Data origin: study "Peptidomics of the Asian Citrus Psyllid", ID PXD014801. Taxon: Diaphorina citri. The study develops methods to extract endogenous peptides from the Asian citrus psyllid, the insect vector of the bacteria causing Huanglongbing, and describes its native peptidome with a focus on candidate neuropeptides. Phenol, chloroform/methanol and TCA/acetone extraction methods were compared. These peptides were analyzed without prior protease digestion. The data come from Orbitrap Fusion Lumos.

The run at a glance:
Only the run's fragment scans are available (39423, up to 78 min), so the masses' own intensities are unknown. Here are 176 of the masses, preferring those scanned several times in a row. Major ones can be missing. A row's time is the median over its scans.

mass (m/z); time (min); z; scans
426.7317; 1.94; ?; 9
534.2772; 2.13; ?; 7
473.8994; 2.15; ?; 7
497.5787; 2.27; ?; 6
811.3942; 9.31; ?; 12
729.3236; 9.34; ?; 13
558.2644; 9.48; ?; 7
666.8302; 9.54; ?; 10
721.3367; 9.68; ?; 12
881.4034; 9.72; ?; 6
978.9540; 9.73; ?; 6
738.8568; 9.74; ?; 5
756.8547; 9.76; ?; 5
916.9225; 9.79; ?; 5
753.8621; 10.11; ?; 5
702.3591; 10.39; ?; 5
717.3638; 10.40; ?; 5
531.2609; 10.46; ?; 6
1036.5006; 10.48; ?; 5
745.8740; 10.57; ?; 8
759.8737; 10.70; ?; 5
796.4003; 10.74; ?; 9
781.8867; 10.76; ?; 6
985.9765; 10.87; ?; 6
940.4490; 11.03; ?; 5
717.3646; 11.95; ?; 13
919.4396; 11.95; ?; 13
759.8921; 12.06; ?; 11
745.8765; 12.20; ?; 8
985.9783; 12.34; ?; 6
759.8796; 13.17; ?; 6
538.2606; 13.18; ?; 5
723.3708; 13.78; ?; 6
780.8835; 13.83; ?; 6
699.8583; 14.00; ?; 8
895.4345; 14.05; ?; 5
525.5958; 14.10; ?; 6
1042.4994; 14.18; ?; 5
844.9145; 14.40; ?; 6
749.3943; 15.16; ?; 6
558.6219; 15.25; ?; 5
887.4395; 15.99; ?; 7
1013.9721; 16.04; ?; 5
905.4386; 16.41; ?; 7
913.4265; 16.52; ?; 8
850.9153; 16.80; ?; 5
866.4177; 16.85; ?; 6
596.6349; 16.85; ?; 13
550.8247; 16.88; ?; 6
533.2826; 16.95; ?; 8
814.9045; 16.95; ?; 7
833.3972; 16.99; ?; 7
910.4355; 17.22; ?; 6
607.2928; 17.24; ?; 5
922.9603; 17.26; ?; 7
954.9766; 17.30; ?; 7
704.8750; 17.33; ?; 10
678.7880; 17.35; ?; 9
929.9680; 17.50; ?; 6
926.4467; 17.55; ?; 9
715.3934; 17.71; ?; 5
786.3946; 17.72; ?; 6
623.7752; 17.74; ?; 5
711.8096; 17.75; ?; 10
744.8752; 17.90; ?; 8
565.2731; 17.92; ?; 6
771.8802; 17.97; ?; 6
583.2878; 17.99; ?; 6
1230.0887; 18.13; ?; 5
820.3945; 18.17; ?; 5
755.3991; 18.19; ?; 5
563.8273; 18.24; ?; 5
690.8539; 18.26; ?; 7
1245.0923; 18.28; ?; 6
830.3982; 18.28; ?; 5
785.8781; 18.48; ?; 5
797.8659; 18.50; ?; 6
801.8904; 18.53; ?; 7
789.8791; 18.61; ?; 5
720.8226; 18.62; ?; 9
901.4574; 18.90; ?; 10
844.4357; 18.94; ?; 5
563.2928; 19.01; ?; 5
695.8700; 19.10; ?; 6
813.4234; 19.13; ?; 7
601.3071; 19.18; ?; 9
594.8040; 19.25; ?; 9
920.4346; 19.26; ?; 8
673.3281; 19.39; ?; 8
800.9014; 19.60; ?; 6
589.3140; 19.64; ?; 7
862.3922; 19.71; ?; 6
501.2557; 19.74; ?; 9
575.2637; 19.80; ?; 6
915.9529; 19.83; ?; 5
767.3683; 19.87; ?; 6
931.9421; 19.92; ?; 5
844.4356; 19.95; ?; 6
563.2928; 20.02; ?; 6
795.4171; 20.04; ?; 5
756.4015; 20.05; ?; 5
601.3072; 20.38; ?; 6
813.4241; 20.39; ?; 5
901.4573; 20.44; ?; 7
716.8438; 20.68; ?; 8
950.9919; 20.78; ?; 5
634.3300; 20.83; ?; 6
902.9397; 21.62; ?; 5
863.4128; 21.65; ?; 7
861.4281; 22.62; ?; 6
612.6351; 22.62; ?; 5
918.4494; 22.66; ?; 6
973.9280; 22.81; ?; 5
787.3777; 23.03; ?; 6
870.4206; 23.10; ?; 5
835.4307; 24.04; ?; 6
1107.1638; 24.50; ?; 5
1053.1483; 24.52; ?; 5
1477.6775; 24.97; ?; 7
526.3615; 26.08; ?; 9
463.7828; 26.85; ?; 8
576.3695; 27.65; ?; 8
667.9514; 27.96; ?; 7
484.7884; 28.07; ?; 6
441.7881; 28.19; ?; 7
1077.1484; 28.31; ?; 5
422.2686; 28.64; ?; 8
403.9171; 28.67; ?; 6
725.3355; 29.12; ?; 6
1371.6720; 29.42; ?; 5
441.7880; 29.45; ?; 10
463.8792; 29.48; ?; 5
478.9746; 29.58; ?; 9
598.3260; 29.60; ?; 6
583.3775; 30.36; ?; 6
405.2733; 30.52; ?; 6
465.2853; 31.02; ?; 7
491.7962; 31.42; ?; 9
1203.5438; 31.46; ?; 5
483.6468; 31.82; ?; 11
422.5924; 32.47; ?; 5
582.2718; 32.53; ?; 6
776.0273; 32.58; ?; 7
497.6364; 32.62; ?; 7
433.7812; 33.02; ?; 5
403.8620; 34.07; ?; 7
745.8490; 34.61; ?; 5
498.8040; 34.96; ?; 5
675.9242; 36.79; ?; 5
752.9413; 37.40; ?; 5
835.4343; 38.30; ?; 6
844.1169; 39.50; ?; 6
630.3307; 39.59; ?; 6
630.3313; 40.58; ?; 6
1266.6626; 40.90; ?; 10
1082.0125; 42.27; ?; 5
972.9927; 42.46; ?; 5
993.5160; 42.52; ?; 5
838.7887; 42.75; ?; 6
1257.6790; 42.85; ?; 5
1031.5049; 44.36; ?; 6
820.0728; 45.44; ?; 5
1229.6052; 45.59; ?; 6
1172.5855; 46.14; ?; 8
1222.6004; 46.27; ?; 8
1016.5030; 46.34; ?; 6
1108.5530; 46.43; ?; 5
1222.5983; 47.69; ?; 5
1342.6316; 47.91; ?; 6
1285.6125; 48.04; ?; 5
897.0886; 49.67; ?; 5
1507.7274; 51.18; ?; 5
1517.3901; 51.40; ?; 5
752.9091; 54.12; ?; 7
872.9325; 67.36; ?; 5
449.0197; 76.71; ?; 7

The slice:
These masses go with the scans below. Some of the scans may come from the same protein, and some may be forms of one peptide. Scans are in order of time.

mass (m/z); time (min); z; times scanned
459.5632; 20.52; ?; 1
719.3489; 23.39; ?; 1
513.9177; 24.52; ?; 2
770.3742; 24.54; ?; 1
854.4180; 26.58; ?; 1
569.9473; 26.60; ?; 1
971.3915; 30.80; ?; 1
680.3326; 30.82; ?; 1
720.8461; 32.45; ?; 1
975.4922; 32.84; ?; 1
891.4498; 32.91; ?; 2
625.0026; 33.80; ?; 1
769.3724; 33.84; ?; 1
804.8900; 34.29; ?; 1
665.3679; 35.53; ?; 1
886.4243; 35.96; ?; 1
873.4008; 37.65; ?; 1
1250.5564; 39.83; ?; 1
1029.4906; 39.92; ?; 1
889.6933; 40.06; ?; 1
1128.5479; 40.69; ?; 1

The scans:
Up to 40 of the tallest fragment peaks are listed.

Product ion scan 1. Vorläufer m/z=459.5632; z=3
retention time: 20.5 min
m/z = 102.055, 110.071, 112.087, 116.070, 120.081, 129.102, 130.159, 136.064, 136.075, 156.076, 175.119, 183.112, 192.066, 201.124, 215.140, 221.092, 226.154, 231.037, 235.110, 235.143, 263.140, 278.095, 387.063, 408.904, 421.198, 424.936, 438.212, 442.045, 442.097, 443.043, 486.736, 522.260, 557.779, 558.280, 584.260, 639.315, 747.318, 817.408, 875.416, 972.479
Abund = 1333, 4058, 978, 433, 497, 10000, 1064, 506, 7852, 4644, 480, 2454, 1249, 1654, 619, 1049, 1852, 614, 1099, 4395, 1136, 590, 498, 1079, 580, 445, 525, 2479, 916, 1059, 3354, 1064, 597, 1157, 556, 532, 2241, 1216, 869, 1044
Best candidate: VYAAPKYYGAHH - firm
From: Adhesive plaque matrix protein-like (LOC103514031, A0A1S4EHC4)
Labelled peaks:
| m/z | ion |
|---|---|
| 156.08 | y1 +H |
| 421.20 | y4 +GAH |
| 584.26 | y5 +Y |
| 747.32 | y6 +Y |
| 875.42 | y7 +K |
| 438.21 | y7(2+) |
| 972.48 | y8 +P |
| 486.74 | y8(2+) |
| 522.26 | y9(2+) +A |
| 557.78 | y10(2+) +A |
| 639.32 | y11(2+) +Y |
| 263.14 | b2 +VY |
| 235.14 | a2 |
| 221.09 | internal YG |
| 235.11 | internal YA |
| 110.07 | immonium H |
| 136.08 | immonium Y |

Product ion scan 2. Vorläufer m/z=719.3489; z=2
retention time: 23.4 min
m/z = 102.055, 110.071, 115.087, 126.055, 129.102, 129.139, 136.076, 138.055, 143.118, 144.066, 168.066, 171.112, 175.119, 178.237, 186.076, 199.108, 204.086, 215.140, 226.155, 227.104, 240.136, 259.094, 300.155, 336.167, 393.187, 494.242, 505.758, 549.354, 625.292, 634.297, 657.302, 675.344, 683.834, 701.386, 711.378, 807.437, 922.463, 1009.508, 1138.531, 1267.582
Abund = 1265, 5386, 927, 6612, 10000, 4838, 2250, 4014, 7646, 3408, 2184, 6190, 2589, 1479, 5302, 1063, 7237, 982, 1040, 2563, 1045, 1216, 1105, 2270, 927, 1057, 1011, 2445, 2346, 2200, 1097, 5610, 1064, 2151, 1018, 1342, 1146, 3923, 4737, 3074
Best candidate: AVEESDEEFVKR - firm
From: Cytochrome c oxidase subunit 5A, mitochondrial (LOC103510081, A0A1S4ECN5)
Labelled peaks:
| m/z | ion |
|---|---|
| 175.12 | y1 +R |
| 549.35 | y4 +FVK |
| 807.44 | y6 +EE |
| 922.46 | y7 +D |
| 1009.51 | y8 +S |
| 1138.53 | y9 +E |
| 1267.58 | y10 +E |
| 634.30 | y10(2+) |
| 683.83 | y11(2+) +V |
| 171.11 | b2 +AV |
| 300.16 | b3 +E |
| 625.29 | y10-H2O(2+) |
| 143.12 | a2 |
| 102.06 | immonium E |

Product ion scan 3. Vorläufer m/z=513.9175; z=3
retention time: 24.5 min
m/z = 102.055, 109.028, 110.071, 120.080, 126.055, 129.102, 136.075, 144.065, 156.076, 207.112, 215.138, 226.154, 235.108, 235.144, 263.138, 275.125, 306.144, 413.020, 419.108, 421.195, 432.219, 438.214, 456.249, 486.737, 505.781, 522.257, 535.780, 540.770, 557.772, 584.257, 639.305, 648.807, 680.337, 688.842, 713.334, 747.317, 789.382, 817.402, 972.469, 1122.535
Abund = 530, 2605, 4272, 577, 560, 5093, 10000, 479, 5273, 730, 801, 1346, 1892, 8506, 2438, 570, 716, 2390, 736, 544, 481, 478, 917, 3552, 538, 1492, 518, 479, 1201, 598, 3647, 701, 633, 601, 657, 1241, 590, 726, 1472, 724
Against scan 1, the neutral mass is about 163.06 Da heavier. Recurring here: scan 1's y5, y6, y7(2+), y8, y8(2+), y9(2+), y10(2+) and y11(2+).
Best candidate: YVYAAPKYYGAHH - firm
From: Adhesive plaque matrix protein-like (LOC103514031, A0A1S4EHC4)
Labelled peaks:
| m/z | ion |
|---|---|
| 156.08 | y1 +H |
| 421.20 | y4 +GAH |
| 584.26 | y5 +Y |
| 747.32 | y6 +Y |
| 438.21 | y7(2+) +K |
| 972.47 | y8 +P |
| 486.74 | y8(2+) |
| 522.26 | y9(2+) +A |
| 557.77 | y10(2+) +A |
| 639.31 | y11(2+) +Y |
| 688.84 | y12(2+) +V |
| 263.14 | b2 +YV |
| 275.13 | y2-H2O |
| 235.14 | a2 |
| 207.11 | internal YA-CO |
| 226.15 | internal PK |
| 235.11 | internal YA |
| 306.14 | internal YAA |
| 680.34 | internal PKYYGA |
| 110.07 | immonium H |
| 136.08 | immonium Y |

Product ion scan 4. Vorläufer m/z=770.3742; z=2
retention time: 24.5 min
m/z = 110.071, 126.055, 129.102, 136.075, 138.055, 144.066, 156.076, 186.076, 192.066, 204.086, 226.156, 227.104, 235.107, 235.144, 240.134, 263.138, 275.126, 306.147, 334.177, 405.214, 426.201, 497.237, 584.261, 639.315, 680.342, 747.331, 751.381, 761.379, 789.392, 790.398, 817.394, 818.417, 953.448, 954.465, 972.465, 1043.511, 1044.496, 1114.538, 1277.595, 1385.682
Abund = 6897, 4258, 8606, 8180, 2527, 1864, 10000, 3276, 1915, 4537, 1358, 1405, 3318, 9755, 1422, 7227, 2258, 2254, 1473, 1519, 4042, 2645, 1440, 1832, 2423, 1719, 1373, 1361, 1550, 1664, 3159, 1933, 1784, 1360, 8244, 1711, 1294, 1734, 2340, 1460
Same neutral mass as scan 3, in a different charge state and at about the same time. The peaks in common include scan 3's b2, y1, y5 and y8.
Best candidate: YVYAAPKYYGAHH - firm
From: Adhesive plaque matrix protein-like (LOC103514031, A0A1S4EHC4)
Labelled peaks:
| m/z | ion |
|---|---|
| 156.08 | y1 +H |
| 584.26 | y5 |
| 972.47 | y8 +PKY |
| 1043.51 | y9 +A |
| 1114.54 | y10 +A |
| 1277.60 | y11 +Y |
| 263.14 | b2 +YV |
| 426.20 | b3 +Y |
| 497.24 | b4 +A |
| 275.13 | y2-H2O |
| 235.14 | a2 |
| 226.16 | internal PK |
| 235.11 | internal YA |
| 240.13 | internal AAP |
| 334.18 | internal VYA |
| 405.21 | internal VYAA |
| 680.34 | internal PKYYGA |
| 110.07 | immonium H |
| 136.08 | immonium Y |

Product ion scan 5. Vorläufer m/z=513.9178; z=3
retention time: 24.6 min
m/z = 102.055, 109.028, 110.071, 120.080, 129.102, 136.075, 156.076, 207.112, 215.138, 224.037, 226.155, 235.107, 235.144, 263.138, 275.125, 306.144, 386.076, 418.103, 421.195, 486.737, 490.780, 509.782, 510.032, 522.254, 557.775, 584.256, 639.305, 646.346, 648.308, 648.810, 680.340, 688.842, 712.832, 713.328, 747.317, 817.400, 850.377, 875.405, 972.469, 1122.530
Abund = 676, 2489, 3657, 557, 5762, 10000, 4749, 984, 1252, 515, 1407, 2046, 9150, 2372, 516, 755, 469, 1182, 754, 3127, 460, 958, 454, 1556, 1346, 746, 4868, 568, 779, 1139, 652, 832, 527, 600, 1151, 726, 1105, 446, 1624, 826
Same precursor as scan 3 and at about the same time. Shared peaks include that scan's y5, y6, y8, y8(2+), y9(2+), y10(2+), y11(2+) and y12(2+).
Best candidate: YVYAAPKYYGAHH - firm
From: Adhesive plaque matrix protein-like (LOC103514031, A0A1S4EHC4)
Labelled peaks:
| m/z | ion |
|---|---|
| 156.08 | y1 +H |
| 421.20 | y4 +GAH |
| 584.26 | y5 +Y |
| 747.32 | y6 +Y |
| 875.41 | y7 +K |
| 972.47 | y8 +P |
| 486.74 | y8(2+) |
| 522.25 | y9(2+) +A |
| 557.78 | y10(2+) +A |
| 639.31 | y11(2+) +Y |
| 688.84 | y12(2+) +V |
| 263.14 | b2 +YV |
| 275.13 | y2-H2O |
| 235.14 | a2 |
| 207.11 | internal YA-CO |
| 226.16 | internal PK |
| 235.11 | internal YA |
| 306.14 | internal YAA |
| 680.34 | internal PKYYGA |
| 110.07 | immonium H |
| 136.08 | immonium Y |

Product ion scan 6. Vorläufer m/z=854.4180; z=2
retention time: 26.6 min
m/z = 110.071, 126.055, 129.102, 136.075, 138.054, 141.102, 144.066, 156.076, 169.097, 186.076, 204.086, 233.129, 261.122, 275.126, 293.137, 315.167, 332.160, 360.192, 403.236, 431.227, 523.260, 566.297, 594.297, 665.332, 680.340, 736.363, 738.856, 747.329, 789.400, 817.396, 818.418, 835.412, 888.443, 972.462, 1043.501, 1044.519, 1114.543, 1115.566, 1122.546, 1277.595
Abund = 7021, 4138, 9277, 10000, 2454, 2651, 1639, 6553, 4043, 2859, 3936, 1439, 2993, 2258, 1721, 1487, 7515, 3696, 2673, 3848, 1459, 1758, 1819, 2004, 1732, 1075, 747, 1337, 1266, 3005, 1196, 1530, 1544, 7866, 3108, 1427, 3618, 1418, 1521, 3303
Against scan 4, the neutral mass is about 168.09 Da heavier. The peaks in common include scan 4's y1, y8, y9, y10 and y11. Moved by the same mass: scan 4's b2 to 431.23 (b4 here), b3 to 594.30 (b5 here), b4 to 665.33 (b6 here).
Best candidate: APYVYAAPKYYGAHH - firm
From: Adhesive plaque matrix protein-like (LOC103514031, A0A1S4EHC4)
Labelled peaks:
| m/z | ion |
|---|---|
| 156.08 | y1 +H |
| 293.14 | y2 +H |
| 747.33 | y6 |
| 972.46 | y8 +PK |
| 1043.50 | y9 +A |
| 1114.54 | y10 +A |
| 1277.60 | y11 +Y |
| 169.10 | b2 +AP |
| 332.16 | b3 +Y |
| 431.23 | b4 +V |
| 594.30 | b5 +Y |
| 665.33 | b6 +A |
| 736.36 | b7 +A |
| 275.13 | y2-H2O |
| 680.34 | y12-NH3(2+) |
| 141.10 | a2 |
| 403.24 | a4 |
| 566.30 | a5 |
| 233.13 | internal PY-CO |
| 261.12 | internal PY |
| 360.19 | internal PYV |
| 110.07 | immonium H |
| 136.08 | immonium Y |

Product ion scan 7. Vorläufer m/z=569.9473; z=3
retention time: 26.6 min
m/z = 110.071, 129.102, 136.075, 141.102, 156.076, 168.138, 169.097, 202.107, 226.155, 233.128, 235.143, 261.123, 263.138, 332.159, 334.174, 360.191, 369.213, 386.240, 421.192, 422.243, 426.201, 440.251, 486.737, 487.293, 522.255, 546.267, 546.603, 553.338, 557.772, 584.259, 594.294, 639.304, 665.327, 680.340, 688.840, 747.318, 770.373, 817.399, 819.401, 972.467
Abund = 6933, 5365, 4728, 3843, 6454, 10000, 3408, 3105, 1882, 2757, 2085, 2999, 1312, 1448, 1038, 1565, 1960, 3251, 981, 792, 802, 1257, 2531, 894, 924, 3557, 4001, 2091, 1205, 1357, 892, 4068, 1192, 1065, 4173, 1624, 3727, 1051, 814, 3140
Same neutral mass as scan 6, at another charge and at about the same time. Shared peaks include scan 6's b2, b3, b5, b6, y1, y6 and y8.
Best candidate: APYVYAAPKYYGAHH - firm
From: Adhesive plaque matrix protein-like (LOC103514031, A0A1S4EHC4)
Labelled peaks:
| m/z | ion |
|---|---|
| 156.08 | y1 +H |
| 421.19 | y4 +GAH |
| 584.26 | y5 +Y |
| 747.32 | y6 +Y |
| 972.47 | y8 +PK |
| 486.74 | y8(2+) |
| 522.26 | y9(2+) +A |
| 557.77 | y10(2+) +A |
| 639.30 | y11(2+) +Y |
| 688.84 | y12(2+) +V |
| 770.37 | y13(2+) +Y |
| 546.27 | y14(3+) +P |
| 169.10 | b2 +AP |
| 332.16 | b3 +Y |
| 594.29 | b5 +VY |
| 665.33 | b6 +A |
| 141.10 | a2 |
| 226.16 | internal PK |
| 233.13 | internal PY-CO |
| 235.14 | internal YV-CO |
| 261.12 | internal PY |
| 263.14 | internal YV |
| 334.17 | internal VYA |
| 360.19 | internal PYV |
| 426.20 | internal YVY |
| 680.34 | internal PKYYGA |
| 110.07 | immonium H |
| 136.08 | immonium Y |
| 546.60 | y14(3+)+i |

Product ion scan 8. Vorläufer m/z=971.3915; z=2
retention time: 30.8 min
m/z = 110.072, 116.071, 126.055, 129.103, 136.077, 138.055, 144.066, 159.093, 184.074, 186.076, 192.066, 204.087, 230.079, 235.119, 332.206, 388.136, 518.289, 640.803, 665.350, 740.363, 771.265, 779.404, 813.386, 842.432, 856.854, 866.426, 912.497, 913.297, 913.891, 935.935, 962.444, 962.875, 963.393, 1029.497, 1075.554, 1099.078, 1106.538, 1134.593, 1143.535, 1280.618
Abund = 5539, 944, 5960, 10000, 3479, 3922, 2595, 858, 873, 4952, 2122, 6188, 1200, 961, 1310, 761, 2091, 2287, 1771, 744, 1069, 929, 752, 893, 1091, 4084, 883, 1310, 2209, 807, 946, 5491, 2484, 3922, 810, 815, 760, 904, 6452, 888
Best candidate: DNSDDDHNYSNFWASR-[-0.9840] - firm
From: Neuropeptide NTL (A0A2U9PFR7)
Labelled peaks:
| m/z | ion |
|---|---|
| 332.21 | y3 +ASR-[-0.9840] |
| 518.29 | y4 +W |
| 665.35 | y5 +F |
| 779.40 | y6 +N |
| 866.43 | y7 +S |
| 1029.50 | y8 +Y |
| 1143.54 | y9 +N |
| 1280.62 | y10 +H |
| 640.80 | y10(2+) |
| 856.85 | y14(2+) |
| 913.89 | y15(2+) +N |
| 230.08 | b2 +DN |
| 913.30 | b8 |
| 962.88 | p-NH3(2+) |
| 110.07 | immonium H |
| 136.08 | immonium Y |
| 159.09 | immonium W |

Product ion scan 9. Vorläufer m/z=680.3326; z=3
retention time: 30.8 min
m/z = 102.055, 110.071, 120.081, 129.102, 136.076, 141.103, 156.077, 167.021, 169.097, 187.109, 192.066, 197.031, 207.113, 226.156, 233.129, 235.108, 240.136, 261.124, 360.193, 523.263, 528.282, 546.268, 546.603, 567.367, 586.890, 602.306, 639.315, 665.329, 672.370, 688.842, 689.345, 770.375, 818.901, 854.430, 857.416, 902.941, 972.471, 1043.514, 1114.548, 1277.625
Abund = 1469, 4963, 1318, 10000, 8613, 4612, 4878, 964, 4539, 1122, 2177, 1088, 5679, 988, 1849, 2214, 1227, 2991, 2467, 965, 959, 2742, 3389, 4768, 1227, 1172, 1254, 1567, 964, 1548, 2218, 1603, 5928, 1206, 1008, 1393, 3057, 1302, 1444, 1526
Compared with scan 6, the neutral mass is about 331.15 Da heavier. The peaks in common include that scan's y1, y8, y9 and y10.
Best candidate: YAPAPYVYAAPKYYGAHH - firm
From: Adhesive plaque matrix protein-like (LOC103514031, A0A1S4EHC4)
Labelled peaks:
| m/z | ion |
|---|---|
| 156.08 | y1 +H |
| 972.47 | y8 |
| 1043.51 | y9 +A |
| 1114.55 | y10 +A |
| 1277.63 | y11 +Y |
| 639.32 | y11(2+) |
| 688.84 | y12(2+) +V |
| 770.38 | y13(2+) +Y |
| 818.90 | y14(2+) +P |
| 854.43 | y15(2+) +A |
| 902.94 | y16(2+) +P |
| 235.11 | b2 +YA |
| 207.11 | a2 |
| 141.10 | internal AP-CO |
| 169.10 | internal AP |
| 226.16 | internal PK |
| 233.13 | internal PY-CO |
| 240.14 | internal APA |
| 261.12 | internal PY |
| 360.19 | internal PYV |
| 528.28 | internal PAPYV |
| 665.33 | internal PYVYAA |
| 110.07 | immonium H |
| 136.08 | immonium Y |
| 689.35 | y12(2+)+i |

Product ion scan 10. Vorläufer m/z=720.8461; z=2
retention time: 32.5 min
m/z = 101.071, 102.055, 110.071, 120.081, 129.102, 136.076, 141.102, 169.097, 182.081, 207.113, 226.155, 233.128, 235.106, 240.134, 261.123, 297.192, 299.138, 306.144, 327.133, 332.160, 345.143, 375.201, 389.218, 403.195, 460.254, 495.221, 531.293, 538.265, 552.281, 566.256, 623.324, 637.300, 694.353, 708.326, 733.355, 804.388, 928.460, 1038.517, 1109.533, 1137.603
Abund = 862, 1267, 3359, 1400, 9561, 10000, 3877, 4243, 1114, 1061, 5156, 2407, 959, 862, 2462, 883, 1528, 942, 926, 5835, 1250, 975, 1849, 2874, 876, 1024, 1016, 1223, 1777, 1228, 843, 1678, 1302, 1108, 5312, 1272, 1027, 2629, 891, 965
Best candidate: APYAYAAPKYYY - firm
From: Adhesive plaque matrix protein-like (LOC103514031, A0A1S4EHC4)
Labelled peaks:
| m/z | ion |
|---|---|
| 182.08 | y1 +Y |
| 345.14 | y2 +Y |
| 733.36 | y5 +PKY |
| 804.39 | y6 +A |
| 1109.53 | y9 +AYA |
| 169.10 | b2 +AP |
| 332.16 | b3 +Y |
| 403.20 | b4 +A |
| 566.26 | b5 +Y |
| 637.30 | b6 +A |
| 708.33 | b7 +A |
| 327.13 | y2-H2O |
| 141.10 | a2 |
| 375.20 | a4 |
| 538.27 | a5 |
| 207.11 | internal YA-CO |
| 226.16 | internal PK |
| 233.13 | internal PY-CO |
| 235.11 | internal YA |
| 240.13 | internal AAP |
| 261.12 | internal PY |
| 297.19 | internal APK |
| 306.14 | internal AYA |
| 389.22 | internal PKY |
| 460.25 | internal APKY |
| 495.22 | internal PYAY |
| 552.28 | internal PKYY |
| 136.08 | immonium Y |

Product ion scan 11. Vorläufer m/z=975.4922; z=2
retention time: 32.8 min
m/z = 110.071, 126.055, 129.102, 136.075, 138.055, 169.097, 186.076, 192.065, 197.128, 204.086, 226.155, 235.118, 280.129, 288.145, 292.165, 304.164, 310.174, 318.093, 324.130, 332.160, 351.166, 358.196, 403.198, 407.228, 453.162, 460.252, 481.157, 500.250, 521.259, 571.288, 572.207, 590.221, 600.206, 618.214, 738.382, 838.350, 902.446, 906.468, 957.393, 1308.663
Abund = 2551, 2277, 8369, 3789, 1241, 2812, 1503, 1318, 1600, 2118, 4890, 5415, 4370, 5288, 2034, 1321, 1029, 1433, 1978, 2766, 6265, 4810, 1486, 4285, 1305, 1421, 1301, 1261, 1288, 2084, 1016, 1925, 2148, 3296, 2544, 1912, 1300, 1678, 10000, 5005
Best candidate: APAYAPAPAYAPAPAYPKY - good
From: LOW QUALITY PROTEIN: cuticle protein-like (LOC103515659, A0A1S3DBW7)
Labelled peaks:
| m/z | ion |
|---|---|
| 310.17 | y2 +KY |
| 407.23 | y3 +P |
| 738.38 | y6 +PAY |
| 906.47 | y8 +PA |
| 1308.66 | y12 |
| 169.10 | b2 +AP |
| 403.20 | b4 +AY |
| 571.29 | b6 +AP |
| 292.17 | y2-H2O |
| 332.16 | internal PAY |
| 460.25 | internal AYPK |
| 500.25 | internal PAYAP |
| 136.08 | immonium Y |

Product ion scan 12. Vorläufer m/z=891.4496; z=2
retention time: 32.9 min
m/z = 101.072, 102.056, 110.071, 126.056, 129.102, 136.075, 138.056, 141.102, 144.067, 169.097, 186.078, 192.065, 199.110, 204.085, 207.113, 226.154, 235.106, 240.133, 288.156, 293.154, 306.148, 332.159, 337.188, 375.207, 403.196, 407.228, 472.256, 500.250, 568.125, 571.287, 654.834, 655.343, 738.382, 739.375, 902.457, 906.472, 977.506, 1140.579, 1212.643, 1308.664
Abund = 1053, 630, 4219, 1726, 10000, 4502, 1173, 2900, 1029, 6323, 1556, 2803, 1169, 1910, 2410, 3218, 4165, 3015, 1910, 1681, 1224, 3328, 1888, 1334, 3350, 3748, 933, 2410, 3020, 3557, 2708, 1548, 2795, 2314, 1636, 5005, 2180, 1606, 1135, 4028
Against scan 11, this peptide measures about 168.09 Da lighter. The peaks in common include scan 11's y3, y6, y8 and y12. Shifted by that mass: that scan's b4 to 235.11 (b2 here), b6 to 403.20 (b4 here).
Best candidate: AYAPAPAYAPAPAYPKY - firm
From: LOW QUALITY PROTEIN: cuticle protein-like (LOC103515659, A0A1S3DBW7)
Labelled peaks:
| m/z | ion |
|---|---|
| 407.23 | y3 +PKY |
| 738.38 | y6 +PAY |
| 906.47 | y8 +PA |
| 977.51 | y9 +A |
| 1140.58 | y10 +Y |
| 1308.66 | y12 +PA |
| 654.83 | y12(2+) |
| 235.11 | b2 +AY |
| 306.15 | b3 +A |
| 403.20 | b4 +P |
| 571.29 | b6 +AP |
| 293.15 | y2-NH3 |
| 207.11 | a2 |
| 141.10 | internal AP-CO |
| 169.10 | internal AP |
| 226.15 | internal PK |
| 240.13 | internal APA |
| 332.16 | internal YAP |
| 337.19 | internal APAP |
| 500.25 | internal PAPAY |
| 136.08 | immonium Y |

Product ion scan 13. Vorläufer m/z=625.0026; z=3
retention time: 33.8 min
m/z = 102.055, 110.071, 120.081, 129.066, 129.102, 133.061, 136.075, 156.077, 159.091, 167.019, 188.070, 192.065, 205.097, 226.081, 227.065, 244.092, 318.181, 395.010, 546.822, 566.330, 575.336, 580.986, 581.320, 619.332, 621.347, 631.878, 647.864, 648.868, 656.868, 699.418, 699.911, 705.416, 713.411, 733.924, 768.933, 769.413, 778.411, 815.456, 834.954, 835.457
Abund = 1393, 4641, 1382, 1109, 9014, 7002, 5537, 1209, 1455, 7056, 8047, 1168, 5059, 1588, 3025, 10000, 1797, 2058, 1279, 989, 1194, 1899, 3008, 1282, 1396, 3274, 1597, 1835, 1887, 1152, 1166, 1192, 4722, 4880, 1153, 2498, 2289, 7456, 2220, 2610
Best candidate: DQYGLMKHRLNKAIW - good
From: Neuropeptide NTL (A0A2U9PFR7)
Labelled peaks:
| m/z | ion |
|---|---|
| 205.10 | y1 +W |
| 318.18 | y2 +I |
| 648.87 | y10(2+) |
| 705.42 | y11(2+) +L |
| 733.92 | y12(2+) +G |
| 815.46 | y13(2+) +Y |
| 244.09 | b2 +DQ |
| 778.41 | b13(2+) |
| 834.95 | b14(2+) +I |
| 226.08 | b2-H2O |
| 227.07 | b2-NH3 |
| 769.41 | b13-H2O(2+) |
| 110.07 | immonium H |
| 136.08 | immonium Y |
| 159.09 | immonium W |
| 835.46 | b14(2+)+i |

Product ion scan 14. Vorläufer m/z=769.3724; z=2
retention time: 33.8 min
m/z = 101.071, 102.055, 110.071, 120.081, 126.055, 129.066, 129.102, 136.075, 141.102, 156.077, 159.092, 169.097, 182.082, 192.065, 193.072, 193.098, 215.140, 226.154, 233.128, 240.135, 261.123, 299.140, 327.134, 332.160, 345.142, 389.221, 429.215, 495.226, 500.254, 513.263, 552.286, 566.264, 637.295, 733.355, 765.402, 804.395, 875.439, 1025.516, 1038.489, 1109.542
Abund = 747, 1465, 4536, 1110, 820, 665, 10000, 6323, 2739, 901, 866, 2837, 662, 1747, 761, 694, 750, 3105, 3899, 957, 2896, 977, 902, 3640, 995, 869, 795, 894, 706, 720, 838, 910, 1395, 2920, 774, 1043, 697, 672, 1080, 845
Relative to scan 10, this peptide measures about 97.05 Da heavier. The peaks in common include that scan's y1, y2, y5, y6 and y9. Shifted by that mass: that scan's b3 to 429.22 (b4 here), b4 to 500.25 (b5 here).
Best candidate: PAPYAYAAPKYYY - firm
From: Adhesive plaque matrix protein-like (LOC103514031, A0A1S4EHC4)
Labelled peaks:
| m/z | ion |
|---|---|
| 182.08 | y1 +Y |
| 345.14 | y2 +Y |
| 733.36 | y5 +PKY |
| 804.40 | y6 +A |
| 875.44 | y7 +A |
| 1038.49 | y8 +Y |
| 1109.54 | y9 +A |
| 169.10 | b2 +PA |
| 429.22 | b4 +PY |
| 500.25 | b5 +A |
| 327.13 | y2-H2O |
| 141.10 | a2 |
| 240.14 | internal AAP |
| 332.16 | internal APY |
| 389.22 | internal PKY |
| 495.23 | internal PYAY |
| 552.29 | internal PKYY |
| 566.26 | internal PYAYA |
| 637.30 | internal PYAYAA |
| 136.08 | immonium Y |

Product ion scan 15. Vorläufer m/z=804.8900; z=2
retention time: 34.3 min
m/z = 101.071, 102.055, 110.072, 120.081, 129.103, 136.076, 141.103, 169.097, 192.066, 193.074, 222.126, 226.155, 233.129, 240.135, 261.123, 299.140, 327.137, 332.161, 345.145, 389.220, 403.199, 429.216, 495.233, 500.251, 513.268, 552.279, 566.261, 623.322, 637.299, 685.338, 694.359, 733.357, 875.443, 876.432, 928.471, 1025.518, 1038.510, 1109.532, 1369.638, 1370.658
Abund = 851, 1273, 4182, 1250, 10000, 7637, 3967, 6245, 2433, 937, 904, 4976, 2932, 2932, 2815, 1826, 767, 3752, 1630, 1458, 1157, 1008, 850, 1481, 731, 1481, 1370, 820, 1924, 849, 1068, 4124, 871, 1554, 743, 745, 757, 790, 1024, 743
Compared with scan 14, the neutral mass is about 71.04 Da heavier. The peaks in common include that scan's y2, y5 and y9. Shifted by that mass: scan 14's b2 to 240.14 (b3 here), b4 to 500.25 (b5 here).
Best candidate: APAPYAYAAPKYYY - firm
From: Adhesive plaque matrix protein-like (LOC103514031, A0A1S4EHC4)
Labelled peaks:
| m/z | ion |
|---|---|
| 345.15 | y2 +YY |
| 733.36 | y5 +PKY |
| 1109.53 | y9 |
| 1369.64 | y11 +PY |
| 169.10 | b2 +AP |
| 240.14 | b3 +A |
| 500.25 | b5 +PY |
| 876.43 | b9 |
| 327.14 | y2-H2O |
| 222.13 | b3-H2O |
| 141.10 | a2 |
| 226.16 | internal PK |
| 233.13 | internal PY-CO |
| 261.12 | internal PY |
| 332.16 | internal APY |
| 389.22 | internal PKY |
| 403.20 | internal APYA |
| 429.22 | internal PAPY |
| 552.28 | internal PKYY |
| 566.26 | internal PYAYA |
| 637.30 | internal PYAYAA |
| 136.08 | immonium Y |

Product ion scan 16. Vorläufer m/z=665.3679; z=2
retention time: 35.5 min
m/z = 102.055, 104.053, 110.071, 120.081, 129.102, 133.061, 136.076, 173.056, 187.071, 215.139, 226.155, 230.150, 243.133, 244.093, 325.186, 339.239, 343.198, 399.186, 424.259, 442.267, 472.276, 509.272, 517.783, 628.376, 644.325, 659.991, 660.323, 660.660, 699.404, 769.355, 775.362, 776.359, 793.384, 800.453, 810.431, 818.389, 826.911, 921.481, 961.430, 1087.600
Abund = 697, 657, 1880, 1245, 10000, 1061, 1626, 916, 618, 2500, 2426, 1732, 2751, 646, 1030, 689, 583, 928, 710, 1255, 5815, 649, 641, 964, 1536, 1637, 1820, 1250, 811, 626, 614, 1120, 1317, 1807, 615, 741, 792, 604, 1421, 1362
Best candidate: IESSITAGVPKLD - good
From: Cathepsin B (LOC103512056, A0A1S4EF85)
Labelled peaks:
| m/z | ion |
|---|---|
| 472.28 | y4 |
| 699.40 | y7 +AGV |
| 800.45 | y8 +T |
| 1087.60 | y11 +SSI |
| 243.13 | b2 +IE |
| 399.19 | b4-H2O |
| 215.14 | a2 |
| 325.19 | internal AGVP |
| 339.24 | internal PKL |
| 343.20 | internal ITAG |
| 102.06 | immonium E |

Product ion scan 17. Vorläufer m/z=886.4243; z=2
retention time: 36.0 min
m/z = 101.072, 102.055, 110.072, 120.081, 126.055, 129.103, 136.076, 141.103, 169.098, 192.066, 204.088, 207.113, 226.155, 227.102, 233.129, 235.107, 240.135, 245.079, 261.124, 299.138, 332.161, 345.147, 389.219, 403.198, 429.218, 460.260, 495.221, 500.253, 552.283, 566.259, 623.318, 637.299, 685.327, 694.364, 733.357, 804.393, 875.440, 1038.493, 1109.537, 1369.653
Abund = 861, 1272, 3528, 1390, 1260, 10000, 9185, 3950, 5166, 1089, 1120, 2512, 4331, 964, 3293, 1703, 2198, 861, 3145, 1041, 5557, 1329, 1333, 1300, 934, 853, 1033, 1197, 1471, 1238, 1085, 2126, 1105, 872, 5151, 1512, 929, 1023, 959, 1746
Compared with scan 15, this peptide measures about 163.07 Da heavier. The peaks in common include that scan's y2, y5, y9 and y11. Shifted by that mass: that scan's b2 to 332.16 (b3 here), b3 to 403.20 (b4 here).
Best candidate: YAPAPYAYAAPKYYY - firm
From: Adhesive plaque matrix protein-like (LOC103514031, A0A1S4EHC4)
Labelled peaks:
| m/z | ion |
|---|---|
| 345.15 | y2 +YY |
| 733.36 | y5 +PKY |
| 804.39 | y6 +A |
| 875.44 | y7 +A |
| 1038.49 | y8 +Y |
| 1109.54 | y9 +A |
| 1369.65 | y11 +PY |
| 685.33 | y11(2+) |
| 235.11 | b2 +YA |
| 332.16 | b3 +P |
| 403.20 | b4 +A |
| 500.25 | b5 +P |
| 207.11 | a2 |
| 240.14 | internal APA |
| 389.22 | internal PKY |
| 460.26 | internal APKY |
| 495.22 | internal PYAY |
| 552.28 | internal PKYY |
| 566.26 | internal PYAYA |
| 637.30 | internal PYAYAA |
| 136.08 | immonium Y |

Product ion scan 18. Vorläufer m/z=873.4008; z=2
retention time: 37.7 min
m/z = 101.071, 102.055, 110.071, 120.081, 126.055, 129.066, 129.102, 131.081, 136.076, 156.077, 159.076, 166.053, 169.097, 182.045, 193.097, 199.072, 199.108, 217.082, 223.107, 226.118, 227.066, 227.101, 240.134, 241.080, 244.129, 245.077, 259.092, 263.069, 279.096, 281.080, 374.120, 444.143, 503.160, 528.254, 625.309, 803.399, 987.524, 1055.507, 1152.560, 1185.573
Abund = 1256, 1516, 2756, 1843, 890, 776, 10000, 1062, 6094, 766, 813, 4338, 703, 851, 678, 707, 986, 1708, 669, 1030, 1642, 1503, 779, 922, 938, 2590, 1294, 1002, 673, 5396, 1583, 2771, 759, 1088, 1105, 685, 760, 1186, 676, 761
Best candidate: GYDKPELALESVYDM[+15.9949] - good
From: Cytochrome c oxidase subunit 5A, mitochondrial (LOC103510081, A0A1S4ECN5)
Labelled peaks:
| m/z | ion |
|---|---|
| 166.05 | y1 +M[+15.9949] |
| 281.08 | y2 +D |
| 444.14 | y3 +Y |
| 803.40 | b7 |
| 217.08 | y2-CH4SO |
| 263.07 | y2-H2O |
| 1185.57 | b11-H2O |
| 193.10 | a2 |
| 102.06 | immonium E |
| 136.08 | immonium Y |

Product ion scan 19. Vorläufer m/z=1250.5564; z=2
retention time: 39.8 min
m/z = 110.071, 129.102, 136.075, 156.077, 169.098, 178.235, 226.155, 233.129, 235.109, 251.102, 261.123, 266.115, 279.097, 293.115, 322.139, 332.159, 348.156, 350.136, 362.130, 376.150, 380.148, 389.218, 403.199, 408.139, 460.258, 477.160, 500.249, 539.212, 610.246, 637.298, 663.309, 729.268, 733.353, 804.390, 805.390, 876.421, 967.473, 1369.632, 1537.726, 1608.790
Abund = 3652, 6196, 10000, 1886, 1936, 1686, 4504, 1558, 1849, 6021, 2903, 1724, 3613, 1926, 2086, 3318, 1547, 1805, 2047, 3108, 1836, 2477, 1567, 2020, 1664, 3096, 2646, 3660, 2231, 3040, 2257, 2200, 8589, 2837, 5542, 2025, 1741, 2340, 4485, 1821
Relative to scan 17, this peptide measures about 728.26 Da heavier. The peaks in common include that scan's y5, y6 and y11.
Best candidate: DYESYAYAPAPYAYAAPKYYY - good
From: Adhesive plaque matrix protein-like (LOC103514031, A0A1S4EHC4)
Labelled peaks:
| m/z | ion |
|---|---|
| 733.35 | y5 |
| 804.39 | y6 +A |
| 1369.63 | y11 |
| 1537.73 | y13 +PA |
| 279.10 | b2 +DY |
| 408.14 | b3 +E |
| 729.27 | b6 +SYA |
| 477.16 | b4-H2O |
| 251.10 | a2 |
| 380.15 | a3 |
| 169.10 | internal AP |
| 226.16 | internal PK |
| 233.13 | internal PY-CO |
| 261.12 | internal PY |
| 293.12 | internal YE |
| 322.14 | internal SYA |
| 332.16 | internal YAP |
| 389.22 | internal PKY |
| 403.20 | internal AYAP |
| 500.25 | internal PAPYA |
| 637.30 | internal PYAYAA |
| 663.31 | internal PAPYAY |
| 136.08 | immonium Y |

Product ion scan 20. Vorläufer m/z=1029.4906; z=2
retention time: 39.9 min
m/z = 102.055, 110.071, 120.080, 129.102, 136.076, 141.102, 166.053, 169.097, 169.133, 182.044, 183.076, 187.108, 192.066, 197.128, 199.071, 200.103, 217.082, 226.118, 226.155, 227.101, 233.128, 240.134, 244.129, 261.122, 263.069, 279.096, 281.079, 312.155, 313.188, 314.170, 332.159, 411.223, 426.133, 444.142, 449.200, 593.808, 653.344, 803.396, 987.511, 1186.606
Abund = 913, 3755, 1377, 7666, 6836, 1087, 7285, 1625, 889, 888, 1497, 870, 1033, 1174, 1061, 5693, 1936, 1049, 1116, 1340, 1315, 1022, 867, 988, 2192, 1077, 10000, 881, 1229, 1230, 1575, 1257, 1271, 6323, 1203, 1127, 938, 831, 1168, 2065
Compared with scan 18, this peptide measures about 312.18 Da heavier. Shared peaks include that scan's y1, y2 and y3.
Best candidate: AQLGYDKPELALESVYDM[+15.9949] - good
From: Cytochrome c oxidase subunit 5A, mitochondrial (LOC103510081, A0A1S4ECN5)
Labelled peaks:
| m/z | ion |
|---|---|
| 166.05 | y1 +M[+15.9949] |
| 281.08 | y2 +D |
| 444.14 | y3 +Y |
| 200.10 | b2 +AQ |
| 313.19 | b3 +L |
| 1186.61 | b11 |
| 593.81 | b11(2+) |
| 217.08 | y2-CH4SO |
| 263.07 | y2-H2O |
| 426.13 | y3-H2O |
| 183.08 | b2-NH3 |
| 169.10 | internal SV-H2O |
| 187.11 | internal SV |
| 226.16 | internal KP |
| 227.10 | internal PE |
| 244.13 | internal DK |
| 279.10 | internal YD |
| 314.17 | internal ELA |
| 411.22 | internal PELA |
| 449.20 | internal LGYD |
| 102.06 | immonium E |
| 136.08 | immonium Y |

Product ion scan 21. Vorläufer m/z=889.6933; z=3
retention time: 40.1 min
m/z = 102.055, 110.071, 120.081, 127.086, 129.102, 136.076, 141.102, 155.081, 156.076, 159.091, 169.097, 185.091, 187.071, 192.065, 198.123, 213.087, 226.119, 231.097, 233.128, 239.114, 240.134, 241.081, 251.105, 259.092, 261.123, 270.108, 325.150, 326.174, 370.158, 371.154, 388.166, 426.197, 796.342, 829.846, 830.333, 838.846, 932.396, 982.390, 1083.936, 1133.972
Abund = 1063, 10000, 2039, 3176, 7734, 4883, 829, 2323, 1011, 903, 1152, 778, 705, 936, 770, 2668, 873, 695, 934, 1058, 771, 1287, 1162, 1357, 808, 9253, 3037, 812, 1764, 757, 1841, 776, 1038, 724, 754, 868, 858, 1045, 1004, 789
Best candidate: GPDMTSTDWHGDTFHADFGGFHTM - good
From: Uncharacterized protein LOC103514327 (LOC103514327, A0A1S3DB91)
Labelled peaks:
| m/z | ion |
|---|---|
| 251.11 | y2 +TM |
| 388.17 | y3 +H |
| 796.34 | y7 |
| 838.85 | y15(2+) |
| 1133.97 | y20(2+) |
| 155.08 | b2 +GP |
| 270.11 | b3 +D |
| 370.16 | y3-H2O |
| 829.85 | y15-H2O(2+) |
| 127.09 | a2 |
| 185.09 | internal PD-CO |
| 187.07 | internal AD |
| 213.09 | internal PD |
| 239.11 | internal HT |
| 110.07 | immonium H |
| 120.08 | immonium F |
| 159.09 | immonium W |

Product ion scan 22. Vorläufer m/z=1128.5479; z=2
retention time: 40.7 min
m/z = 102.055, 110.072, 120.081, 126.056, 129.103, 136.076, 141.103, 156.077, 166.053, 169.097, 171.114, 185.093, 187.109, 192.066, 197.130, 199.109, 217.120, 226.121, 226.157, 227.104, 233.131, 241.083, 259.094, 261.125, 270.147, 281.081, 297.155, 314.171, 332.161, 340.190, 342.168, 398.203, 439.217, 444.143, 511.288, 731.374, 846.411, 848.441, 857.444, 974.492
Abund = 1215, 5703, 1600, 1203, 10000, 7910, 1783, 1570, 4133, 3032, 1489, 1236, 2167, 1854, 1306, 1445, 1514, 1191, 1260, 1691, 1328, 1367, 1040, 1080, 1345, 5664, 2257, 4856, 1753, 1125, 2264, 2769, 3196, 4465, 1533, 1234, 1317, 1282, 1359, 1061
Compared with scan 20, the neutral mass is about 198.11 Da heavier. Recurring here: that scan's y1, y2 and y3.
Best candidate: TPAQLGYDKPELALESVYDM[+15.9949] - good
From: Cytochrome c oxidase subunit 5A, mitochondrial (LOC103510081, A0A1S4ECN5)
Labelled peaks:
| m/z | ion |
|---|---|
| 166.05 | y1 +M[+15.9949] |
| 281.08 | y2 +D |
| 444.14 | y3 +Y |
| 199.11 | b2 +TP |
| 270.15 | b3 +A |
| 398.20 | b4 +Q |
| 511.29 | b5 +L |
| 731.37 | b7 +GY |
| 846.41 | b8 +D |
| 974.49 | b9 +K |
| 857.44 | b16(2+) |
| 848.44 | b16-H2O(2+) |
| 171.11 | a2 |
| 297.16 | internal PAQ |
| 314.17 | internal ELA |
| 340.19 | internal PEL |
| 102.06 | immonium E |
| 136.08 | immonium Y |

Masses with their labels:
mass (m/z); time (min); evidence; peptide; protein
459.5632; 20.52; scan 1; VYAAPKYYGAHH; Adhesive plaque matrix protein-like (A0A1S4EHC4)
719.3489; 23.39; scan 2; AVEESDEEFVKR; Cytochrome c oxidase subunit 5A, mitochondrial (A0A1S4ECN5)
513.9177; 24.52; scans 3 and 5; YVYAAPKYYGAHH; Adhesive plaque matrix protein-like (A0A1S4EHC4)
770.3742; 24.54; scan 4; YVYAAPKYYGAHH; Adhesive plaque matrix protein-like (A0A1S4EHC4)
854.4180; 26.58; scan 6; APYVYAAPKYYGAHH; Adhesive plaque matrix protein-like (A0A1S4EHC4)
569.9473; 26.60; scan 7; APYVYAAPKYYGAHH; Adhesive plaque matrix protein-like (A0A1S4EHC4)
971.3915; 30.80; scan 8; DNSDDDHNYSNFWASR-[-0.9840]; Neuropeptide NTL (A0A2U9PFR7)
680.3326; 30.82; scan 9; YAPAPYVYAAPKYYGAHH; Adhesive plaque matrix protein-like (A0A1S4EHC4)
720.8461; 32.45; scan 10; APYAYAAPKYYY; Adhesive plaque matrix protein-like (A0A1S4EHC4)
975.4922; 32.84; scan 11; APAYAPAPAYAPAPAYPKY; LOW QUALITY PROTEIN: cuticle protein-like (A0A1S3DBW7)
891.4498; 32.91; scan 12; AYAPAPAYAPAPAYPKY; LOW QUALITY PROTEIN: cuticle protein-like (A0A1S3DBW7)
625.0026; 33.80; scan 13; DQYGLMKHRLNKAIW; Neuropeptide NTL (A0A2U9PFR7)
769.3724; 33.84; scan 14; PAPYAYAAPKYYY; Adhesive plaque matrix protein-like (A0A1S4EHC4)
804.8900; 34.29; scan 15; APAPYAYAAPKYYY; Adhesive plaque matrix protein-like (A0A1S4EHC4)
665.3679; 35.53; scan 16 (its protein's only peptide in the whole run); IESSITAGVPKLD; Cathepsin B (A0A1S4EF85) (rests on one peptide)
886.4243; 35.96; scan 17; YAPAPYAYAAPKYYY; Adhesive plaque matrix protein-like (A0A1S4EHC4)
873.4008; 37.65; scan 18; GYDKPELALESVYDM[+15.9949]; Cytochrome c oxidase subunit 5A, mitochondrial (A0A1S4ECN5)
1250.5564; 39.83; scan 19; DYESYAYAPAPYAYAAPKYYY; Adhesive plaque matrix protein-like (A0A1S4EHC4)
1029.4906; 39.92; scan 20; AQLGYDKPELALESVYDM[+15.9949]; Cytochrome c oxidase subunit 5A, mitochondrial (A0A1S4ECN5)
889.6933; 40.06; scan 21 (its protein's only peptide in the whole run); GPDMTSTDWHGDTFHADFGGFHTM; Uncharacterized protein LOC103514327 (A0A1S3DB91) (rests on one peptide)
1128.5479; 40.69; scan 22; TPAQLGYDKPELALESVYDM[+15.9949]; Cytochrome c oxidase subunit 5A, mitochondrial (A0A1S4ECN5)

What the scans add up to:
- Scans 1, 3, 4, 5, 6, 7, 9, 10, 14, 15, 17 and 19: 9 peptides of Adhesive plaque matrix protein-like (LOC103514031, A0A1S4EHC4). These scans cover residues 469-489 and 721-738 of its 738 residues.
- Scans 2, 18, 20 and 22: 4 peptides of Cytochrome c oxidase subunit 5A, mitochondrial (LOC103510081, A0A1S4ECN5). These scans cover residues 39-50 and 137-156 of its 156 residues.
- Scans 8 and 13: 2 peptides of Neuropeptide NTL (A0A2U9PFR7). These scans cover residues 151-166 and 170-184 of its 214 residues.
- Scans 11 and 12: 2 peptides of LOW QUALITY PROTEIN: cuticle protein-like (LOC103515659, A0A1S3DBW7). These scans cover residues 47-65 of its 394 residues.